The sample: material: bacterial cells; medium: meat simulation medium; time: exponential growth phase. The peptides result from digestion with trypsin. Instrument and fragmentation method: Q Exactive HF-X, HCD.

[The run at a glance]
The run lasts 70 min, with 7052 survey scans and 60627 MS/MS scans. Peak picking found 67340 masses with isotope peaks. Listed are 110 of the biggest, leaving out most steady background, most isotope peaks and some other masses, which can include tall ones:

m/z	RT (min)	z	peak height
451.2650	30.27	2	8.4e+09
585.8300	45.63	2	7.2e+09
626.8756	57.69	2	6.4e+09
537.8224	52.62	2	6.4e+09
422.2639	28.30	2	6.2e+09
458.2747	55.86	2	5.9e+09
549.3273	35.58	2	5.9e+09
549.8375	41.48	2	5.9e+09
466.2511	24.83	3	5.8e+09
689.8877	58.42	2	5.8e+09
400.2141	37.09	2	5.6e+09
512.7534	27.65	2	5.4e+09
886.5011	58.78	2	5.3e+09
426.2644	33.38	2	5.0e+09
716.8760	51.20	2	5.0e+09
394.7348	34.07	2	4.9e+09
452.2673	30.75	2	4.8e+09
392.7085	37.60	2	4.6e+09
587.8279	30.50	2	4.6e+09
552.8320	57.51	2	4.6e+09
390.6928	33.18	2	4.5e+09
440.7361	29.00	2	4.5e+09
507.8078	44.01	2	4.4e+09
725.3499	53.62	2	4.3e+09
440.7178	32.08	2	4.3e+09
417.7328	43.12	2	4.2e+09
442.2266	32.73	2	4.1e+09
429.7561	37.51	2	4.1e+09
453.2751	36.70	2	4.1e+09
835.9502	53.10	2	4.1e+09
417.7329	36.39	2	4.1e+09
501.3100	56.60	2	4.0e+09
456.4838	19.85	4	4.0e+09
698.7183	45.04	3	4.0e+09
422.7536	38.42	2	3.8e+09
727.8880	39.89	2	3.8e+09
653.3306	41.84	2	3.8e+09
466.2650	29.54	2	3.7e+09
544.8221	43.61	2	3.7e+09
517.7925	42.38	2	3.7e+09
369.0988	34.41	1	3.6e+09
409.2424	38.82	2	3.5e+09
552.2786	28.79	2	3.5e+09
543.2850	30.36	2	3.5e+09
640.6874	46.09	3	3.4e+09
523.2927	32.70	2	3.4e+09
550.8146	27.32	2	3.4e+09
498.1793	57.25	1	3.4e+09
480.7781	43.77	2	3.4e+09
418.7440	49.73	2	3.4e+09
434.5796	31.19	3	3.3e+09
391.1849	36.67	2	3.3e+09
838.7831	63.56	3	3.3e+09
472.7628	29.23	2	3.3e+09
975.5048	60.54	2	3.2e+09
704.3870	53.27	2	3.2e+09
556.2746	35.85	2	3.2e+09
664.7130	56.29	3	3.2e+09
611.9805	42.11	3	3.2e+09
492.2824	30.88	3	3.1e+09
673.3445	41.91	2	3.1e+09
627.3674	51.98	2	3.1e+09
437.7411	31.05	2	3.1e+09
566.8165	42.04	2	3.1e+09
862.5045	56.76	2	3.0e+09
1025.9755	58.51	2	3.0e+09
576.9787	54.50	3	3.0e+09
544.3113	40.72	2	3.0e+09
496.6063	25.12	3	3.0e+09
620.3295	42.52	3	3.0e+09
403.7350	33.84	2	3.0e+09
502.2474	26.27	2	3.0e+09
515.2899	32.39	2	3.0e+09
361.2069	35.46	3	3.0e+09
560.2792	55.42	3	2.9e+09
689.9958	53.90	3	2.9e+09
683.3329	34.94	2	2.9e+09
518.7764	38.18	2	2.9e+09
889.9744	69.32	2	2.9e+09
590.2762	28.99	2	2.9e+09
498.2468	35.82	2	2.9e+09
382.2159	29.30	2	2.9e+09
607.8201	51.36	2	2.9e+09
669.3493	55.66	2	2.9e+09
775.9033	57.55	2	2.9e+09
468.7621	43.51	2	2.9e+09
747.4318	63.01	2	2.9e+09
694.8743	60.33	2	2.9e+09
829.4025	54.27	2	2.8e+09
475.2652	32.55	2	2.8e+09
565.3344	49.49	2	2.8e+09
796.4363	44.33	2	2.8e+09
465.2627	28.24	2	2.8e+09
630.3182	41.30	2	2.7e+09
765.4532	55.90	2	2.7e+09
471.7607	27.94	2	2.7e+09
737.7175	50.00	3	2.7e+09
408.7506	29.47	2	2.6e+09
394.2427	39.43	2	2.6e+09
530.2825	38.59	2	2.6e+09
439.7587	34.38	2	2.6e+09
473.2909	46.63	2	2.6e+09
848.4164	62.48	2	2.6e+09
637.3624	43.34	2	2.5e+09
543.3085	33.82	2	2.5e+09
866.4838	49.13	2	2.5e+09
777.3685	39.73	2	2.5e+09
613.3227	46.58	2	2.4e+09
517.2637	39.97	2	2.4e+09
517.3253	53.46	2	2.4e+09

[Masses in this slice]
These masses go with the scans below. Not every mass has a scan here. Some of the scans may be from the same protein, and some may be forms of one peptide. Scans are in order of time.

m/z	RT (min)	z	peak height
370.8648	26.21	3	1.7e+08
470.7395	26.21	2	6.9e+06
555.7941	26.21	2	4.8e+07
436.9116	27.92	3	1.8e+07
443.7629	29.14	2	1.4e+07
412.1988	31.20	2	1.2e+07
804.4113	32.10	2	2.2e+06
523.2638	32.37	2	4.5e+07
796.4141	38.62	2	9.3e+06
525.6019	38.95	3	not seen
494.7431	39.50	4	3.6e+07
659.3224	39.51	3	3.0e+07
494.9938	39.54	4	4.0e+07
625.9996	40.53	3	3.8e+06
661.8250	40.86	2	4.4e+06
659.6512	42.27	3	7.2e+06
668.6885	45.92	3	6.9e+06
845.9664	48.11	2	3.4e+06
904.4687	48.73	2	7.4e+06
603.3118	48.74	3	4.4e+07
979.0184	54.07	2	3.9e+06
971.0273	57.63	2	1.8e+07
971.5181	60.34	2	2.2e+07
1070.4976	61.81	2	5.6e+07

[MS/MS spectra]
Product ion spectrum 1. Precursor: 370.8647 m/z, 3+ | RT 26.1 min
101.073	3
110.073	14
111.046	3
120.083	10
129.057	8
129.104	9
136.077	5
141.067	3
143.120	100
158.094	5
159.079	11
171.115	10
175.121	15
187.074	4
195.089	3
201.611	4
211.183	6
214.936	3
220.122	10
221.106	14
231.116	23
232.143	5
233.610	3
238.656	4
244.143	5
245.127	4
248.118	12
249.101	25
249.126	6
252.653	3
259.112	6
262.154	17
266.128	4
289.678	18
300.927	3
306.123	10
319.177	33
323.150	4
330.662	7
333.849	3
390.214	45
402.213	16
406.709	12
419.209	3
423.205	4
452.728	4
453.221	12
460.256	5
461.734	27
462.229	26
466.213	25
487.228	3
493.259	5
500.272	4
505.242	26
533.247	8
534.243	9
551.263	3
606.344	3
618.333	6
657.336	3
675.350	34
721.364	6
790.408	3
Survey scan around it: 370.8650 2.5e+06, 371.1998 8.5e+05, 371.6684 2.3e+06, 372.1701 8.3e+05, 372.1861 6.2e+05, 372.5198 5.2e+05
Annotation: 175.12 is y1, 262.15 is y2, 319.18 is y3, 390.21 is y4, 505.24 is y5, 618.33 is y6, 675.35 is y7, 406.71 is y8 2+, 171.12 is b2, 493.26 is b5, 606.34 is b6, 158.09 is y1-NH3, 244.14 is y2-H2O, 245.13 is y2-NH3, 487.23 is y5-H2O, 657.34 is y7-H2O, 461.73 is y9-H2O 2+, 462.23 is y9-NH3 2+, 419.21 is b4-NH3, 143.12 is a2, 159.08 is internal-DA-CO, 187.07 is internal-DA, 195.09 is internal-HG, 266.13 is internal-QH, 323.15 is internal-QHG, 423.21 is internal-HGLD, 101.07 is imm Q, 110.07 is imm H
Assignment: GIQHGLDAGSR
How sure: firm, 99%
Also possible: none
Source protein: Histidine phosphatase family protein (KII88_06410, A0AB35FZK0)

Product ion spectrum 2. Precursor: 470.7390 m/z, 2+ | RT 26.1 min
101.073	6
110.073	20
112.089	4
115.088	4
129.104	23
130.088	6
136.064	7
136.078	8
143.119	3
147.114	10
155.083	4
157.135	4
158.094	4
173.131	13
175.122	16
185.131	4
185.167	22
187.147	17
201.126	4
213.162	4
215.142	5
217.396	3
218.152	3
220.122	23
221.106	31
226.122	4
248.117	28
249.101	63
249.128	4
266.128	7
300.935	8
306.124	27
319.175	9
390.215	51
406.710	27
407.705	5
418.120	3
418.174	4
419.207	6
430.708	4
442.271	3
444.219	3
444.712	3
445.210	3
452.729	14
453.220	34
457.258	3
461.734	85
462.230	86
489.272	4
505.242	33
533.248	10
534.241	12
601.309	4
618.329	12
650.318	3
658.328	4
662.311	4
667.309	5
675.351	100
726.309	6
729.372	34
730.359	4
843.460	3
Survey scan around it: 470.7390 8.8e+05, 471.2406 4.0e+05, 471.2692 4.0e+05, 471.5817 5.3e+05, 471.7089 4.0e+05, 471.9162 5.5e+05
Compared with scan 1, the neutral mass is about 170.11 Da lighter. The two peak together, so the shorter may have broken off the longer in the ion source. Recurring here: that scan's y1, y3, y4, y5, y6, y7 and y8 2+.
Annotation: 175.12 is y1, 319.18 is y3, 390.22 is y4, 505.24 is y5, 618.33 is y6, 675.35 is y7, 406.71 is y8 2+, 266.13 is b2, 158.09 is y1-NH3, 658.33 is y7-NH3, 248.12 is b2-H2O, 249.10 is b2-NH3, 306.12 is b3-NH3, 419.21 is b4-NH3, 533.25 is b5-H2O, 534.24 is b5-NH3, 101.07 is a1, 461.73 is p-H2O 2+, 462.23 is p-NH3 2+, 110.07 is imm H, 112.09 is imm R-NH3
Assignment: QHGLDAGSR
How sure: firm, 99%
Also possible: none
Source protein: Histidine phosphatase family protein (KII88_06410, A0AB35FZK0)

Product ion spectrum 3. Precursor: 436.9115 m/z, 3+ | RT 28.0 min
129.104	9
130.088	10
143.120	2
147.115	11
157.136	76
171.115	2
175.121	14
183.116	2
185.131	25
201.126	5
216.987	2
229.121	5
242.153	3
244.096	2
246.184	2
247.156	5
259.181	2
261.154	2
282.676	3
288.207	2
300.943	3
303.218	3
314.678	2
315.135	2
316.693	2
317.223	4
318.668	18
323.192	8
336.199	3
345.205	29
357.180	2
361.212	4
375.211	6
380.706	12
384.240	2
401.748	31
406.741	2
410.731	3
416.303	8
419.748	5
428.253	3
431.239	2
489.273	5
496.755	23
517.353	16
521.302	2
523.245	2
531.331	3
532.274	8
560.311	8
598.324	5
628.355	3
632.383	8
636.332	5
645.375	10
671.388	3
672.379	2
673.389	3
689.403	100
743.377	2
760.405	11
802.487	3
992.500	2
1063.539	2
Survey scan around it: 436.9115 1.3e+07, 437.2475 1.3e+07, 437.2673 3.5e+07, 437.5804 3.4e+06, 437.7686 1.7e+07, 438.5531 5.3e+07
Annotation: 147.12 is y1, 246.18 is y2, 317.22 is y3, 489.27 is y5, 560.31 is y6, 673.39 is y7, 598.32 is y11 2+, 384.24 is b3, 521.30 is b4, 261.15 is b4 2+, 636.33 is b5, 318.67 is b5 2+, 375.21 is b6 2+, 410.73 is b7 2+, 992.50 is b9, 496.76 is b9 2+, 1063.54 is b10, 532.27 is b10 2+, 129.10 is y1-H2O, 130.09 is y1-NH3, 431.24 is p-NH3 3+, 244.10 is internal-AGD, 315.14 is internal-AGDA, 523.25 is internal-NRHD
Assignment: LNRHDLAGDAVK
How sure: firm, 99%
Also possible: none
Source protein: Histidine phosphatase family protein (KII88_06410, A0AB35FZK0)
Probably mixed in: ALGDTIKR/2 at m/z 437.27, with 175.12 is y1, 185.13 is b2, 242.15 is b3, 303.22 is y2, 357.18 is b4, 416.30 is y3, 517.35 is y4, 632.38 is y5, 689.40 is y6, 802.49 is y7

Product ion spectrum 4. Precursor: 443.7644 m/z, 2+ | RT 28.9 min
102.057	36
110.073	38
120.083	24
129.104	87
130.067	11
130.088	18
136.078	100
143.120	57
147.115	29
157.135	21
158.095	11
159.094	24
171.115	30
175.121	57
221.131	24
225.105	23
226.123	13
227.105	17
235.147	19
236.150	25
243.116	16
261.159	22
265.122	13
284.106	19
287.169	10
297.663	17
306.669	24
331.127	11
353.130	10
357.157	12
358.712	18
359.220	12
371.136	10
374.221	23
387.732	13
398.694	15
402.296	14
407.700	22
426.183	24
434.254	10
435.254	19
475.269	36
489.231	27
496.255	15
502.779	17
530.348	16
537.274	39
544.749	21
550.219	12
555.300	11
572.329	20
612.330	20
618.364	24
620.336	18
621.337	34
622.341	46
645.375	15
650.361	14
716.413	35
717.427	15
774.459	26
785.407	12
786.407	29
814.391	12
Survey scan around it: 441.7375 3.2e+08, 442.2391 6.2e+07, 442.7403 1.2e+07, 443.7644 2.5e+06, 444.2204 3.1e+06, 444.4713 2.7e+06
Annotation: 175.12 is y1, 530.35 is y4, 645.38 is y5, 716.41 is y6, 358.71 is y6 2+, 171.12 is b2, 158.10 is y1-NH3, 143.12 is a2, 435.25 is p-NH3 2+
Assignment: GIADKLNR
How sure: fair, 70%
Also possible: none
Source protein: Histidine phosphatase family protein (KII88_06410, A0AB35FZK0), if the peptide is right

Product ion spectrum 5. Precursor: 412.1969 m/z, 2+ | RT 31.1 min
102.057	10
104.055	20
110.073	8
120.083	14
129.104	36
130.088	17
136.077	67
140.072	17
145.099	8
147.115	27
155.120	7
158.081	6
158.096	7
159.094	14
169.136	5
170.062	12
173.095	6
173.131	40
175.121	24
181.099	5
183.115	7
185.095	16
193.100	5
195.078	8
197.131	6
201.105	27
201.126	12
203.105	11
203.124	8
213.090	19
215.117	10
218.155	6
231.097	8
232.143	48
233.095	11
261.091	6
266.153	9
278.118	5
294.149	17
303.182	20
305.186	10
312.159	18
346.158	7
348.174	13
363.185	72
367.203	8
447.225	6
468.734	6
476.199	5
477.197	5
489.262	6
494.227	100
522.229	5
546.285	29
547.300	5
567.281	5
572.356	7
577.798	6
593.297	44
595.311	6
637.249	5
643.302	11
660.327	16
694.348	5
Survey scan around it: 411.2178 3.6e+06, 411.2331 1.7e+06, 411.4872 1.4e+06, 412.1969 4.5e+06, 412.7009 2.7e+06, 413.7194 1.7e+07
Annotation: -
Assignment: no reliable match

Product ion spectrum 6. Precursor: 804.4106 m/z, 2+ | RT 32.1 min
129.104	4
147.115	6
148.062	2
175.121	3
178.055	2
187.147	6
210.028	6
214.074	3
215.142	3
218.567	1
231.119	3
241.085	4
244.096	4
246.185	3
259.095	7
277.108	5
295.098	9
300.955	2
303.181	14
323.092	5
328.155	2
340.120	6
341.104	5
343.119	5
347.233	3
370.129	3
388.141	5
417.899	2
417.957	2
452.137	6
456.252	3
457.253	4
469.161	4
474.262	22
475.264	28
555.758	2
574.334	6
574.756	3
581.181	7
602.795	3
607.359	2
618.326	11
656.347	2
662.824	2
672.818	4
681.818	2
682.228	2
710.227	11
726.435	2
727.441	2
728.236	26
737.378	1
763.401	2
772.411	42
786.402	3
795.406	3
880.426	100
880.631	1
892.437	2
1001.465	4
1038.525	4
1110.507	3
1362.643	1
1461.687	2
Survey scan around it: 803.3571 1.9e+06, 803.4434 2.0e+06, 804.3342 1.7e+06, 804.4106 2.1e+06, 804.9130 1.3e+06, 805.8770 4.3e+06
Annotation: 147.12 is y1, 246.19 is y2, 347.23 is y3, 607.36 is y5, 656.35 is b5, 1001.47 is b8, 574.76 is b9 2+, 1362.64 is b11, 681.82 is b11 2+, 1461.69 is b12, 129.10 is y1-H2O, 672.82 is b11-H2O 2+, 772.41 is p-CH4SO 2+, 795.41 is p-H2O 2+
Assignment: IRQEETEDM[Oxidation]LTVK
How sure: good, 90%
Also possible: none
Source protein: RepB family plasmid replication initiator protein (KIJ07_04655, A0ABS7V2X4)

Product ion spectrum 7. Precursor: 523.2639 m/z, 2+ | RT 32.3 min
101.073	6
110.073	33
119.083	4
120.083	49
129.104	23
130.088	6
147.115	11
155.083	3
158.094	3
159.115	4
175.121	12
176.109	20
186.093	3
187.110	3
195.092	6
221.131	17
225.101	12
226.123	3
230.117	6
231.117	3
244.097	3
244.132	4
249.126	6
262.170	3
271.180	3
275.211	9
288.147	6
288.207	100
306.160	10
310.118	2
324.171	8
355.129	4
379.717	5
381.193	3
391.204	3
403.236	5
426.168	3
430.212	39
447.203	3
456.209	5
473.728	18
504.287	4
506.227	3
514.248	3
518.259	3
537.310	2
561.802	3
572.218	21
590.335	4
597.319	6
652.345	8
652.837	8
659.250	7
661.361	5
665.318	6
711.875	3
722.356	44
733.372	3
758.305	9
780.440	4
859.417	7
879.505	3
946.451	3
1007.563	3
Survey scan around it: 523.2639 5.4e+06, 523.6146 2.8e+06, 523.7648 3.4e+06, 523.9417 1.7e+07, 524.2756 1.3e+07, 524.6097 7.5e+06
Annotation: 175.12 is y1, 288.21 is y2, 403.24 is y3, 518.26 is y4, 722.36 is y6, 859.42 is y7, 430.21 is y7 2+, 946.45 is y8, 473.73 is y8 2+, 187.11 is b2, 324.17 is b3, 381.19 is b4, 158.09 is y1-NH3, 271.18 is y2-NH3, 306.16 is b3-H2O, 159.12 is a2, 195.09 is internal-HG, 225.10 is internal-SH, 110.07 is imm H, 120.08 is imm F
Assignment: VSHGFDDIR
How sure: firm, 99%
Also possible: none
Source protein: Histidine phosphatase family protein (KII88_06410, A0AB35FZK0)

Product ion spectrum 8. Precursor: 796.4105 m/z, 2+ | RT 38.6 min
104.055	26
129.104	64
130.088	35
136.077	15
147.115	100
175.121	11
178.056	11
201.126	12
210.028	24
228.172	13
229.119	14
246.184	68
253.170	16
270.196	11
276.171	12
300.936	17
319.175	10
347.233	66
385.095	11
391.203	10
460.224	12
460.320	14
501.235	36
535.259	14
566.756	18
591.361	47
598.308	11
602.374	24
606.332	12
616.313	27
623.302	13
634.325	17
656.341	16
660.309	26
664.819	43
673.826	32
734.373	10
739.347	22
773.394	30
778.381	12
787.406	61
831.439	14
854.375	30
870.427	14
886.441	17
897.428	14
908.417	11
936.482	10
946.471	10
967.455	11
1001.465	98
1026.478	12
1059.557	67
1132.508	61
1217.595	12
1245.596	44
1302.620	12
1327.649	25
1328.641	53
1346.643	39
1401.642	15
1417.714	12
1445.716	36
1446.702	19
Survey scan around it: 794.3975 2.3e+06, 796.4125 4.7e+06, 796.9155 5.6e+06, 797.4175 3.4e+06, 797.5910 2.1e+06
Against scan 6, the neutral mass is about 16.00 Da lighter. Recurring here: that scan's b5, b8, y1, y2 and y3. Moved by the same mass, divided by the ion's charge: that scan's b9 2+ to 566.76, b11 to 1346.64, b11 2+ to 673.83, b12 to 1445.72, y5 to 591.36.
Annotation: 147.12 is y1, 246.18 is y2, 347.23 is y3, 460.32 is y4, 591.36 is y5, 936.48 is y8, 270.20 is b2, 656.34 is b5, 886.44 is b7, 1001.47 is b8, 501.24 is b8 2+, 1132.51 is b9, 566.76 is b9 2+, 1245.60 is b10, 623.30 is b10 2+, 1346.64 is b11, 673.83 is b11 2+, 1445.72 is b12, 129.10 is y1-H2O, 130.09 is y1-NH3, 228.17 is y2-H2O, 253.17 is b2-NH3, 1328.64 is b11-H2O, 664.82 is b11-H2O 2+, 1217.60 is a10, 1417.71 is a12, 787.41 is p-H2O 2+, 201.13 is internal-TV, 104.06 is imm M
Assignment: IRQEETEDMLTVK
How sure: firm, 99%
Also possible: none
Source protein: RepB family plasmid replication initiator protein (KIJ07_04655, A0ABS7V2X4)

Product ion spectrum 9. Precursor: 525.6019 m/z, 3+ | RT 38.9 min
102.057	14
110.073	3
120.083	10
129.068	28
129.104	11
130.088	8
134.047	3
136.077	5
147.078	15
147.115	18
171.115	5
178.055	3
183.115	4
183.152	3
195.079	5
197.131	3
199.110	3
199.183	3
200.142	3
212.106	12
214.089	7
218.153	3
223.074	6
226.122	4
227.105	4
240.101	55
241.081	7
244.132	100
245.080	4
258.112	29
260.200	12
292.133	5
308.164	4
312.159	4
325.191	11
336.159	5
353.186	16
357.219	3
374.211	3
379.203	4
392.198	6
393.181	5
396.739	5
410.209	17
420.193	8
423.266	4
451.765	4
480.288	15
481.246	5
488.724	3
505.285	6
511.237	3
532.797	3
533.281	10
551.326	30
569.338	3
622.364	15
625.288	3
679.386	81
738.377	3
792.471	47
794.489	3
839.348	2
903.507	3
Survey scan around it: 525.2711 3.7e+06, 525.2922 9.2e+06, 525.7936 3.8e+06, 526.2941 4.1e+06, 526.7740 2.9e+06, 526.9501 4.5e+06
Annotation: -
Assignment: no confident match

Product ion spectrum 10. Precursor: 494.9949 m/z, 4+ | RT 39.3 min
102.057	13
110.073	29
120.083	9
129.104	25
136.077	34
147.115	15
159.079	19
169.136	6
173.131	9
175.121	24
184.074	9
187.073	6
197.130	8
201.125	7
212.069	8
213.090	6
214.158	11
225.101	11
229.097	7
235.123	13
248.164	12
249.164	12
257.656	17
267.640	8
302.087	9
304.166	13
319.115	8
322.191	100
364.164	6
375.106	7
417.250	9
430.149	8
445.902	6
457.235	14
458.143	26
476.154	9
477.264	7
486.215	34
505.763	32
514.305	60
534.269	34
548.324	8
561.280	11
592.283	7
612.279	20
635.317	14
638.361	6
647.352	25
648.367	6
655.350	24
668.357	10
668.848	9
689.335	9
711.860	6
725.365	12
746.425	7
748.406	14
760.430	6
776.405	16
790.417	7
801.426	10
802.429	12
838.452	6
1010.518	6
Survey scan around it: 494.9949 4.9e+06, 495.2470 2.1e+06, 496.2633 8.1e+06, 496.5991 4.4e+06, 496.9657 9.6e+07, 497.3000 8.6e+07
Annotation: 175.12 is y1, 322.19 is y2, 534.27 is y4, 267.64 is y4 2+, 776.41 is y6, 457.24 is y7 2+, 1010.52 is y8, 505.76 is y8 2+, 445.90 is y11 3+, 711.86 is y12 2+, 229.10 is b2, 561.28 is y9-H2O 2+, 212.07 is b2-NH3, 364.16 is internal-EPH, 689.34 is internal-PVEPHE, 102.06 is imm E, 110.07 is imm H, 120.08 is imm F
Assignment: NNTSHSPVEPHELPDFR picked at isotope +1
How sure: firm, 99%
Also possible: none
Source protein: Histidine phosphatase family protein (KII88_06410, A0AB35FZK0)

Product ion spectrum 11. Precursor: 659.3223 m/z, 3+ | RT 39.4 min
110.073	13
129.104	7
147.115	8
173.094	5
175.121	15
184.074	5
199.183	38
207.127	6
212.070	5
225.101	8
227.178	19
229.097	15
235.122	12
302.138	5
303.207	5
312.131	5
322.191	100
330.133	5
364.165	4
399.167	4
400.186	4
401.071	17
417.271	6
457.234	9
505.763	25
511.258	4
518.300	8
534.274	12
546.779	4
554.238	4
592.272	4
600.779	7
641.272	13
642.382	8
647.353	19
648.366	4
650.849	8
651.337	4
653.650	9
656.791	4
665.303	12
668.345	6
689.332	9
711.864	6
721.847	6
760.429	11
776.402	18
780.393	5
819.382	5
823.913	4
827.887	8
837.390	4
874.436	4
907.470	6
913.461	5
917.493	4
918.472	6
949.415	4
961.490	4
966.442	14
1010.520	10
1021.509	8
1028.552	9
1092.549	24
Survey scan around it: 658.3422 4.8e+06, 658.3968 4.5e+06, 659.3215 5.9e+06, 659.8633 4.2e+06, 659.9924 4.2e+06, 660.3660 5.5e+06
Annotation: 175.12 is y1, 322.19 is y2, 534.27 is y4, 647.35 is y5, 776.40 is y6, 913.46 is y7, 457.23 is y7 2+, 1010.52 is y8, 505.76 is y8 2+, 668.35 is y11 2+, 711.86 is y12 2+, 780.39 is y13 2+, 823.91 is y14 2+, 874.44 is y15 2+, 229.10 is b2, 554.24 is b5, 641.27 is b6, 837.39 is b8, 966.44 is b9, 600.78 is b11 2+, 665.30 is b12 2+, 721.85 is b13 2+, 827.89 is b15 2+, 212.07 is b2-NH3, 312.13 is b3-H2O, 399.17 is b4-H2O, 819.38 is b8-H2O, 949.42 is b9-NH3, 592.27 is b11-NH3 2+, 656.79 is b12-NH3 2+, 653.65 is p-NH3 3+, 207.13 is internal-PH-CO, 225.10 is internal-SH, 235.12 is internal-PH, 364.17 is internal-EPH, 689.33 is internal-PVEPHE, 110.07 is imm H
Assignment: NNTSHSPVEPHELPDFR
How sure: firm, 99%
Also possible: none
Source protein: Histidine phosphatase family protein (KII88_06410, A0AB35FZK0)
Probably mixed in: LIANM[Oxidation]LESQGVK/2 at m/z 659.86, with 147.12 is y1, 227.18 is b2, 303.21 is y3, 518.30 is y5, 760.43 is y7, 907.47 is y8, 1021.51 is y9, 1092.55 is y10

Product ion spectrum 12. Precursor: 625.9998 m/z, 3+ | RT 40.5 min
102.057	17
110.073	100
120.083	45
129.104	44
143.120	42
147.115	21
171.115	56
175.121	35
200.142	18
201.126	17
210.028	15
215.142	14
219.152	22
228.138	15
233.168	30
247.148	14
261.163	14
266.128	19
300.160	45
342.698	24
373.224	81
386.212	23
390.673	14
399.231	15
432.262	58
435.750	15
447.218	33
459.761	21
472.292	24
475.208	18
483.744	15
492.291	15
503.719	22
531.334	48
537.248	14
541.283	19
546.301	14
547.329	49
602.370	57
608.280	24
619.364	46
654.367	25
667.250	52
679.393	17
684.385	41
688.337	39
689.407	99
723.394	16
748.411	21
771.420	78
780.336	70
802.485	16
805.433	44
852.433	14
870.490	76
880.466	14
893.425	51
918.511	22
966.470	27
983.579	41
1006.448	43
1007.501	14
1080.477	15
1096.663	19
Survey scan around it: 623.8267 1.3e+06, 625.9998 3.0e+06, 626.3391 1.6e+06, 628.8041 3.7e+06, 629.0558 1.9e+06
Annotation: 175.12 is y1, 547.33 is y5, 684.39 is y6, 342.70 is y6 2+, 771.42 is y7, 386.21 is y7 2+, 870.49 is y8, 435.75 is y8 2+, 983.58 is y9, 492.29 is y9 2+, 1096.66 is y10, 266.13 is b2, 667.25 is b6, 780.34 is b7, 390.67 is b7 2+, 893.43 is b8, 447.22 is b8 2+, 472.29 is y4-H2O, 110.07 is imm H
Assignment: HQDGDNILIVSHGTTIR
How sure: firm, 99%
Also possible: none
Source protein: Histidine phosphatase family protein (KII88_06410, A0AB35FZK0)

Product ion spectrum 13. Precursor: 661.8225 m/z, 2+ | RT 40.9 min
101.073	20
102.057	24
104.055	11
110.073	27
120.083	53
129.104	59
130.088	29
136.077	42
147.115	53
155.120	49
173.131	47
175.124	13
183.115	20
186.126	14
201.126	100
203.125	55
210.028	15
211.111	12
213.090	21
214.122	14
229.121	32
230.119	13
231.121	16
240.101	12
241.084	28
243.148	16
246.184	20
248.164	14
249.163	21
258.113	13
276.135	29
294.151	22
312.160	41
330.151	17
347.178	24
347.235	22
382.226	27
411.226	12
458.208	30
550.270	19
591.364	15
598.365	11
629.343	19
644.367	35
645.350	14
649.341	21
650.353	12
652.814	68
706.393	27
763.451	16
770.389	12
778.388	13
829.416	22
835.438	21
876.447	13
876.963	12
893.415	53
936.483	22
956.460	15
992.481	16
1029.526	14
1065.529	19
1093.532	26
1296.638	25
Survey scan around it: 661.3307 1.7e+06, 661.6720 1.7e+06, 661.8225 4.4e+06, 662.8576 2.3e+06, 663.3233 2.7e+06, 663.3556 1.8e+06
Compared with scan 8, this peptide measures about 269.18 Da lighter. The peaks in common include that scan's y1, y2, y3, y5 and y8.
Annotation: 147.12 is y1, 246.18 is y2, 347.24 is y3, 591.36 is y5, 706.39 is y6, 835.44 is y7, 936.48 is y8, 1065.53 is y9, 258.11 is b2, 129.10 is y1-H2O, 130.09 is y1-NH3, 240.10 is b2-H2O, 241.08 is b2-NH3, 101.07 is a1, 230.12 is a2, 652.81 is p-H2O 2+, 102.06 is imm E, 104.06 is imm M
Assignment: QEETEDMLTVK
How sure: firm, 99%
Also possible: none
Source protein: RepB family plasmid replication initiator protein (KIJ07_04655, A0ABS7V2X4)
Probably mixed in: EVTVDEVNAAM[Oxidation]K/2 at m/z 661.33, with 229.12 is b2, 294.15 is y2, 649.34 is y6, 778.39 is y7, 893.42 is y8, 1093.53 is y10

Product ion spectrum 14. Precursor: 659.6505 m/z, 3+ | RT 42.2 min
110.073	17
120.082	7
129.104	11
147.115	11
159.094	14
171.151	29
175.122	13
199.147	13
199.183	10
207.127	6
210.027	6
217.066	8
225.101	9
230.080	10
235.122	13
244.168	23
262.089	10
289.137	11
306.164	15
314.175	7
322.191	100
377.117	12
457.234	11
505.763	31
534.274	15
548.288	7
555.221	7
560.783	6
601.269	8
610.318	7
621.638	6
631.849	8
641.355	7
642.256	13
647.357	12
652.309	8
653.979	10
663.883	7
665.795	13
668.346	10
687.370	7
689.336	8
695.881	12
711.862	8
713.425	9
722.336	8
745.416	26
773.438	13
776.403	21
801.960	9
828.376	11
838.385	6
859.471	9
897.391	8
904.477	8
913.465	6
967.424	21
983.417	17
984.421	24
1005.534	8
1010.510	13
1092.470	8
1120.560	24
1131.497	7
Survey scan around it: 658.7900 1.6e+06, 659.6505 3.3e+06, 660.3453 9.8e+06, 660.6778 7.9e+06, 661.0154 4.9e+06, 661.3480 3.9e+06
Relative to scan 11, the neutral mass is about 0.98 Da heavier. Shared peaks include that scan's y5, y6, y7, y7 2+, y8, y8 2+, y11 2+ and y12 2+. Moved by the same mass: that scan's b2 to 230.08, b5 to 555.22, b6 to 642.26, b8 to 838.39, b9 to 967.42.
Annotation: 175.12 is y1, 322.19 is y2, 534.27 is y4, 647.36 is y5, 776.40 is y6, 913.47 is y7, 457.23 is y7 2+, 1010.51 is y8, 505.76 is y8 2+, 668.35 is y11 2+, 711.86 is y12 2+, 230.08 is b2, 555.22 is b5, 642.26 is b6, 838.39 is b8, 967.42 is b9, 601.27 is b11 2+, 665.80 is b12 2+, 722.34 is b13 2+, 828.38 is b15 2+, 653.98 is p-NH3 3+, 207.13 is internal-PH-CO, 225.10 is internal-SH, 235.12 is internal-PH, 689.34 is internal-PVEPHE, 110.07 is imm H, 120.08 is imm F
Assignment: N[Deamidated]NTSHSPVEPHELPDFR
How sure: fair, 65%
Also possible: NN[Deamidated]TSHSPVEPHELPDFR [speculative, 35%]
The site of the modification is ambiguous.
Source protein: Histidine phosphatase family protein (KII88_06410, A0AB35FZK0)

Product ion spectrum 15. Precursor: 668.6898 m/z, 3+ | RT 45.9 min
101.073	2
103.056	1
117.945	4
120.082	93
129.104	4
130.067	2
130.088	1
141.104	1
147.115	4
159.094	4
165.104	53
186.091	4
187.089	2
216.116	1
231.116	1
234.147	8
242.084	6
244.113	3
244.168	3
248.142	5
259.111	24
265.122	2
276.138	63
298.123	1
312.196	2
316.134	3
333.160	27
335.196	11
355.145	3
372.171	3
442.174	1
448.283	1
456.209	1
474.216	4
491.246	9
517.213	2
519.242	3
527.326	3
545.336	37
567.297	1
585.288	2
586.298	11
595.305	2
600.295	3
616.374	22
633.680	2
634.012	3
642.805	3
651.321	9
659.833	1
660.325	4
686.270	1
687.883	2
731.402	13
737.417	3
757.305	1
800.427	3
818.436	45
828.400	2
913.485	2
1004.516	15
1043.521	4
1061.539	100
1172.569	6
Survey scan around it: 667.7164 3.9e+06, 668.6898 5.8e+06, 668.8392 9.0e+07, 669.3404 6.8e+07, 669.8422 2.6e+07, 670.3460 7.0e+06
Annotation: 147.12 is y1, 234.15 is y2, 335.20 is y3, 448.28 is y4, 545.34 is y5, 616.37 is y6, 731.40 is y7, 818.44 is y8, 1004.52 is y9, 1061.54 is y10, 595.31 is y11 2+, 129.10 is y1-H2O, 130.09 is y1-NH3, 527.33 is y5-H2O, 800.43 is y8-H2O, 1043.52 is y10-H2O, 1172.57 is y11-NH3, 586.30 is y11-H2O 2+, 659.83 is y12-H2O 2+, 660.33 is y12-NH3 2+, 244.11 is b2-H2O, 585.29 is b9-NH3 2+, 186.09 is internal-QG, 248.14 is internal-FQ-CO, 276.14 is internal-FQ, 312.20 is internal-PLT, 333.16 is internal-FQG, 372.17 is internal-QGW, 519.24 is internal-FQGW, 101.07 is imm Q, 120.08 is imm F
Assignment: NFLHRFQGWSDAPLTSK
How sure: good, 90%
Also possible: none
Source protein: Histidine phosphatase family protein (KII88_06410, A0AB35FZK0)

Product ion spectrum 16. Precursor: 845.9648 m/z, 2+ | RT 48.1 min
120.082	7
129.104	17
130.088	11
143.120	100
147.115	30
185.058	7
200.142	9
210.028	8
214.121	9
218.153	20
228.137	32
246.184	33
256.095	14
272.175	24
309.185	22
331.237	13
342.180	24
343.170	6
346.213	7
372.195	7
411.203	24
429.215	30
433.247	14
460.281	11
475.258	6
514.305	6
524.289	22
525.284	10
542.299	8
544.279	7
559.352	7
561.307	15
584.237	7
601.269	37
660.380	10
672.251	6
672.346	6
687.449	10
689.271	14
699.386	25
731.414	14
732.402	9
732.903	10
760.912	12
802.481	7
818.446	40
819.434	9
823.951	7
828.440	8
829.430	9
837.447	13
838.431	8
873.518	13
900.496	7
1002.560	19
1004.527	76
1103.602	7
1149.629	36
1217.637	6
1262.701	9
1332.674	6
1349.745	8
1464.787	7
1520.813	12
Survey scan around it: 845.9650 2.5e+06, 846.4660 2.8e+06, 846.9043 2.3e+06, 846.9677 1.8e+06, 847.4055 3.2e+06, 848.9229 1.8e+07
Annotation: -
Assignment: unknown

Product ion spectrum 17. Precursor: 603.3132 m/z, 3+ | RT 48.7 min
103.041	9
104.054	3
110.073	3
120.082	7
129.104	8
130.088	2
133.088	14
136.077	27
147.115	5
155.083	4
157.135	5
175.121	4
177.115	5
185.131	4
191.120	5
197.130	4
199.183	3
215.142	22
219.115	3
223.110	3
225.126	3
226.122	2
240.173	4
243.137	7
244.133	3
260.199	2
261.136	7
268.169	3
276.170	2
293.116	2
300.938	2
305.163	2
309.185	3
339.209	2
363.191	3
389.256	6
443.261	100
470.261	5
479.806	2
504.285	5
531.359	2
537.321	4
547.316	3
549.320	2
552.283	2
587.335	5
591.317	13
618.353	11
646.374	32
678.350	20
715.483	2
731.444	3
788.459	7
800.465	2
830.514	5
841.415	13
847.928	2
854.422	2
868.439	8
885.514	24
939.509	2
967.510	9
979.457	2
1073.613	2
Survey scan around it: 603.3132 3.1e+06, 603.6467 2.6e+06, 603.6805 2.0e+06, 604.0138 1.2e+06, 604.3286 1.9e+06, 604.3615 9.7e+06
Annotation: 175.12 is y1, 276.17 is y2, 389.26 is y3, 504.29 is y4, 591.32 is y5, 678.35 is y6, 841.42 is y7, 847.93 is y15 2+, 185.13 is b2, 549.32 is b5, 868.44 is b8, 967.51 is b9, 244.13 is y4-NH3 2+, 157.14 is a2, 110.07 is imm H, 120.08 is imm F, 136.08 is imm Y
Assignment: LANIHFDGVYSSDLTR
How sure: firm, 99%
Also possible: none
Source protein: Histidine phosphatase family protein (KII88_06410, A0AB35FZK0)

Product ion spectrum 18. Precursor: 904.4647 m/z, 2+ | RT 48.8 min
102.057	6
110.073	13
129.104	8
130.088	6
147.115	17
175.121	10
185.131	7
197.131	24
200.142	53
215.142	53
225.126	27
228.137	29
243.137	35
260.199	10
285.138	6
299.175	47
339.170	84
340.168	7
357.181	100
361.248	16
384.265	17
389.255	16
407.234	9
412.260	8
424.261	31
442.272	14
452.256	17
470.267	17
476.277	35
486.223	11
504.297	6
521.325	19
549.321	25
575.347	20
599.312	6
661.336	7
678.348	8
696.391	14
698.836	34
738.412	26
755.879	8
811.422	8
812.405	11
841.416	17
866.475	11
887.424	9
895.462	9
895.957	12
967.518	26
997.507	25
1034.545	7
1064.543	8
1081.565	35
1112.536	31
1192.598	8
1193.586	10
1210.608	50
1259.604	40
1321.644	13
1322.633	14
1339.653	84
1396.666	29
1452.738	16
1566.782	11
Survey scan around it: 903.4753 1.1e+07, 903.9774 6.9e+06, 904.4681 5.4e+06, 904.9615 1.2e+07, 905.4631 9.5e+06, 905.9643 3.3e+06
The same neutral mass as scan 17, at another charge and at about the same time. Recurring here: scan 17's b2, b5, b9, y1, y3, y6 and y7.
Annotation: 175.12 is y1, 389.26 is y3, 678.35 is y6, 841.42 is y7, 997.51 is y9, 1112.54 is y10, 1259.60 is y11, 1396.67 is y12, 698.84 is y12 2+, 812.41 is y14 2+, 185.13 is b2, 299.18 is b3, 412.26 is b4, 549.32 is b5, 696.39 is b6, 811.42 is b7, 967.52 is b9, 384.27 is a4, 521.33 is a5, 895.46 is p-H2O 2+, 895.96 is p-NH3 2+, 110.07 is imm H
Assignment: LANIHFDGVYSSDLTR
How sure: firm, 99%
Also possible: none
Source protein: Histidine phosphatase family protein (KII88_06410, A0AB35FZK0)

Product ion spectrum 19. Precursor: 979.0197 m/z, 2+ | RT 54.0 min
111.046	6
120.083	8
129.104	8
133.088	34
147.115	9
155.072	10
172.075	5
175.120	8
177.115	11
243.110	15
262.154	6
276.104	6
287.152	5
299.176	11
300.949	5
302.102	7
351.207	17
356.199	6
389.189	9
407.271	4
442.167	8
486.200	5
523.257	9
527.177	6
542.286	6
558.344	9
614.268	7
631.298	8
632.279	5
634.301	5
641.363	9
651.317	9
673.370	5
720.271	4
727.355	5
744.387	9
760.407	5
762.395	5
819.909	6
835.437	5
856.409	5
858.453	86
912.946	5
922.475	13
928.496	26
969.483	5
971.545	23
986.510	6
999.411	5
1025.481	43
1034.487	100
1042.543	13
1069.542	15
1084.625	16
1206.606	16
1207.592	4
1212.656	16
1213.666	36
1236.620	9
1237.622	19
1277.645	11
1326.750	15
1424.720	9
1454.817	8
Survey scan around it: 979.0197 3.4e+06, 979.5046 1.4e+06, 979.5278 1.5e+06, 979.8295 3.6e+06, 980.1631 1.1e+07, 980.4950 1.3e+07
Annotation: 175.12 is y1, 262.15 is y2, 858.45 is y8, 971.55 is y9, 1084.63 is y10, 1213.67 is y11, 1326.75 is y12, 1454.82 is y13, 172.08 is b2, 243.11 is b3, 356.20 is b4, 631.30 is b6, 744.39 is b7, 986.51 is b9, 486.20 is b5-NH3, 614.27 is b6-NH3, 727.36 is b7-NH3, 856.41 is b8-NH3, 969.48 is b9-NH3, 389.19 is internal-LM[Oxidation]Q
Assignment: NGALM[Oxidation]QIELLPNSANISR
How sure: good, 90%
Also possible: none
Source protein: Histidine phosphatase family protein (KII88_06410, A0AB35FZK0)
Probably mixed in: AINMSDLGLNPASDGNIVR/2 at m/z 979.01, with 299.18 is b3, 558.34 is y5, 632.28 is b6, 673.37 is y6, 760.41 is y7, 928.50 is y9, 1042.54 is y10, 1212.66 is y12

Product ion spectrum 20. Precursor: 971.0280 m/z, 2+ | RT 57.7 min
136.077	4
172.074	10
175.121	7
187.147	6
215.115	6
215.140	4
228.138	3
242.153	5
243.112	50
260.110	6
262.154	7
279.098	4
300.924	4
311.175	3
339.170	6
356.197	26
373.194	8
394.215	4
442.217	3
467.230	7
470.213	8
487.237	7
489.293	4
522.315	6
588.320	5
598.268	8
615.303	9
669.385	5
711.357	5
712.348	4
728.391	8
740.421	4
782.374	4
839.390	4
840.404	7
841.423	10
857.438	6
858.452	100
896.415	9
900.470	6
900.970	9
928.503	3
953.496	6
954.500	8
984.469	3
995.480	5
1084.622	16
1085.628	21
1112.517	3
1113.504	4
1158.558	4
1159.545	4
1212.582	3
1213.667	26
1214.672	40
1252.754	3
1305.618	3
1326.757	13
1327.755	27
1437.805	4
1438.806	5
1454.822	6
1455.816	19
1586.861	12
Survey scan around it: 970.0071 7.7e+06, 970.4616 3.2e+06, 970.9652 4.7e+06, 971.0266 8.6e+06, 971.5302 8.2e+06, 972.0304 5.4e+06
Relative to scan 19, this peptide measures about 15.98 Da lighter. The peaks in common include that scan's b4, y1, y2, y8, y10, y11, y12 and y13. Shifted by that mass: that scan's b6 to 615.30, b7 to 728.39.
Annotation: 175.12 is y1, 262.15 is y2, 858.45 is y8, 1084.62 is y10, 1213.67 is y11, 1326.76 is y12, 1454.82 is y13, 172.07 is b2, 243.11 is b3, 356.20 is b4, 487.24 is b5, 615.30 is b6, 728.39 is b7, 841.42 is y8-NH3, 339.17 is b4-NH3, 470.21 is b5-NH3, 598.27 is b6-NH3, 711.36 is b7-NH3, 840.40 is b8-NH3, 215.12 is a3, 228.14 is internal-NI, 242.15 is internal-QI, 260.11 is internal-MQ, 373.19 is internal-LMQ, 1085.63 is y10 13C
Assignment: NGALMQIELLPNSANISR
How sure: firm, 99%
Also possible: none
Source protein: Histidine phosphatase family protein (KII88_06410, A0AB35FZK0)

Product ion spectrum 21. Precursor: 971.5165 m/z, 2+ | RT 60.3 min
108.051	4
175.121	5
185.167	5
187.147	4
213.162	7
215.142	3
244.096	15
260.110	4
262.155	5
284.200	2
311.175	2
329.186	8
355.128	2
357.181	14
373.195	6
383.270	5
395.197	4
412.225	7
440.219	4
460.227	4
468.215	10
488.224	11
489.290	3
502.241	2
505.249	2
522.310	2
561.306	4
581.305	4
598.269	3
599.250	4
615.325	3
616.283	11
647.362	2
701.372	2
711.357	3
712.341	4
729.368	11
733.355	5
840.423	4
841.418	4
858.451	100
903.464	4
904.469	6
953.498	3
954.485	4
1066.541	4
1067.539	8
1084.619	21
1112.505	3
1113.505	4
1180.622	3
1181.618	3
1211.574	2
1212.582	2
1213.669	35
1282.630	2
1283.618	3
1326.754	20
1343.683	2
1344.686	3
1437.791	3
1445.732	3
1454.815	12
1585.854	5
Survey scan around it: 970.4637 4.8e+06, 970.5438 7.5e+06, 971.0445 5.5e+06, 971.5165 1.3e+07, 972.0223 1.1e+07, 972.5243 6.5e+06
Against scan 20, this peptide measures about 0.98 Da heavier. Recurring here: that scan's y1, y2, y8, y10, y11, y12 and y13. Moved by the same mass: scan 20's b3 to 244.10, b4 to 357.18, b5 to 488.22, b6 to 616.28, b7 to 729.37.
Annotation: 175.12 is y1, 262.16 is y2, 858.45 is y8, 1084.62 is y10, 1213.67 is y11, 1326.75 is y12, 1454.82 is y13, 1585.85 is y14, 244.10 is b3, 357.18 is b4, 488.22 is b5, 616.28 is b6, 729.37 is b7, 1437.79 is y13-NH3, 598.27 is b6-H2O, 711.36 is b7-H2O, 712.34 is b7-NH3, 329.19 is a4, 460.23 is a5, 701.37 is a7, 260.11 is internal-MQ, 373.20 is internal-LMQ, 412.23 is internal-LPNS, 502.24 is internal-MQIE
Assignment: N[Deamidated]GALMQIELLPNSANISR
How sure: good, 90%
Also possible: none
Source protein: Histidine phosphatase family protein (KII88_06410, A0AB35FZK0)

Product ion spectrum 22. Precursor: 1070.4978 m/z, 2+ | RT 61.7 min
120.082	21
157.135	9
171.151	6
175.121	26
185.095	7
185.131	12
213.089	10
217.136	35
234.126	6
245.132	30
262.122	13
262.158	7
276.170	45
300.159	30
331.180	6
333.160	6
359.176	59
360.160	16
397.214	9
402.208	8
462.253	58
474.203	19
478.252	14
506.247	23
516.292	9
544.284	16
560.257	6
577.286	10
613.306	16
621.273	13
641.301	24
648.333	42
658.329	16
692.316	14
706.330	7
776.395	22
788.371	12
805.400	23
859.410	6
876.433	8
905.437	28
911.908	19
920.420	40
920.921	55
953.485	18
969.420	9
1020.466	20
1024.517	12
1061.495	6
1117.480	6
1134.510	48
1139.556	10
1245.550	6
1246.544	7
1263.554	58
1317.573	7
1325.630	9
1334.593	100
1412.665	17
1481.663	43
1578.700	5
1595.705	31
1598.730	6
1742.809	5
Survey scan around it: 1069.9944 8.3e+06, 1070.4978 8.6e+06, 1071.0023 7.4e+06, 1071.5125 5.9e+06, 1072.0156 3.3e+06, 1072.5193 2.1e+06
Annotation: 175.12 is y1, 276.17 is y2, 462.25 is y3, 648.33 is y4, 776.40 is y5, 905.44 is y6, 1020.47 is y7, 1134.51 is y8, 1263.55 is y9, 1334.59 is y10, 1481.66 is y11, 1595.71 is y12, 920.42 is y14 2+, 185.13 is b2, 300.16 is b3, 397.21 is b4, 544.28 is b5, 658.33 is b6, 805.40 is b7, 876.43 is b8, 1117.48 is y8-NH3, 1245.55 is y9-H2O, 1317.57 is y10-NH3, 911.91 is y14-NH3 2+, 969.42 is y15-NH3 2+, 641.30 is b6-NH3, 788.37 is b7-NH3, 859.41 is b8-NH3, 157.14 is a2, 185.10 is internal-DP-CO, 213.09 is internal-DP, 217.14 is internal-PF-CO, 234.13 is internal-FN-CO, 245.13 is internal-PF, 262.12 is internal-FN, 333.16 is internal-NFA, 359.18 is internal-PFN, 360.16 is internal-DPF, 474.20 is internal-DPFN, 506.25 is internal-PFNF, 577.29 is internal-PFNFA, 706.33 is internal-PFNFAE, 120.08 is imm F, 920.92 is y14 2+ 13C, 1246.54 is y9-H2O 13C
Assignment: LADPFNFAENDEQWWTR picked at isotope +1
How sure: good, 90%
Also possible: none
Source protein: Histidine phosphatase family protein (KII88_06410, A0AB35FZK0)

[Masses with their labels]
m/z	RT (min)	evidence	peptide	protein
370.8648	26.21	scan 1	GIQHGLDAGSR	Histidine phosphatase family protein (A0AB35FZK0)
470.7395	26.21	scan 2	QHGLDAGSR	Histidine phosphatase family protein (A0AB35FZK0)
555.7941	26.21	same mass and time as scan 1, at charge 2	GIQHGLDAGSR	Histidine phosphatase family protein (A0AB35FZK0)
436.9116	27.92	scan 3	LNRHDLAGDAVK	Histidine phosphatase family protein (A0AB35FZK0)
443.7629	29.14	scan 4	GIADKLNR (uncertain)	Histidine phosphatase family protein (A0AB35FZK0), if the peptide is right
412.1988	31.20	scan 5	unassigned	-
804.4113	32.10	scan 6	IRQEETEDM[Oxidation]LTVK	RepB family plasmid replication initiator protein (A0ABS7V2X4)
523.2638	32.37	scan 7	VSHGFDDIR	Histidine phosphatase family protein (A0AB35FZK0)
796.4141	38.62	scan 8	IRQEETEDMLTVK	RepB family plasmid replication initiator protein (A0ABS7V2X4)
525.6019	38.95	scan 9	unassigned	-
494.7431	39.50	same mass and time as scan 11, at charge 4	NNTSHSPVEPHELPDFR	Histidine phosphatase family protein (A0AB35FZK0)
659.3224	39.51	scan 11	NNTSHSPVEPHELPDFR	Histidine phosphatase family protein (A0AB35FZK0)
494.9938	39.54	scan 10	NNTSHSPVEPHELPDFR picked at isotope +1	Histidine phosphatase family protein (A0AB35FZK0)
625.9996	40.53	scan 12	HQDGDNILIVSHGTTIR	Histidine phosphatase family protein (A0AB35FZK0)
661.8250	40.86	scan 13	QEETEDMLTVK	RepB family plasmid replication initiator protein (A0ABS7V2X4)
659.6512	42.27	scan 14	N[Deamidated]NTSHSPVEPHELPDFR (site uncertain)	Histidine phosphatase family protein (A0AB35FZK0)
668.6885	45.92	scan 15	NFLHRFQGWSDAPLTSK	Histidine phosphatase family protein (A0AB35FZK0)
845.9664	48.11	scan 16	unassigned	-
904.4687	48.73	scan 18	LANIHFDGVYSSDLTR	Histidine phosphatase family protein (A0AB35FZK0)
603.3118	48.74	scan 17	LANIHFDGVYSSDLTR	Histidine phosphatase family protein (A0AB35FZK0)
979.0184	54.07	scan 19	NGALM[Oxidation]QIELLPNSANISR	Histidine phosphatase family protein (A0AB35FZK0)
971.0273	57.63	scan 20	NGALMQIELLPNSANISR	Histidine phosphatase family protein (A0AB35FZK0)
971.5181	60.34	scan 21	N[Deamidated]GALMQIELLPNSANISR	Histidine phosphatase family protein (A0AB35FZK0)
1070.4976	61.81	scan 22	LADPFNFAENDEQWWTR picked at isotope +1	Histidine phosphatase family protein (A0AB35FZK0)

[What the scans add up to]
- Scans 1, 2, 3, 7, 10, 11, 12, 14, 15, 17, 18, 19, 20, 21 and 22: 10 peptides of Histidine phosphatase family protein (KII88_06410, A0AB35FZK0). These scans cover residues 16-59, 70-86, 134-159, 162-178 and 184-213 of its 221 residues. Scan 4 may belong here too.
- Scans 6, 8 and 13: 2 peptides of RepB family plasmid replication initiator protein (KIJ07_04655, A0ABS7V2X4). These scans cover residues 280-292 of its 384 residues.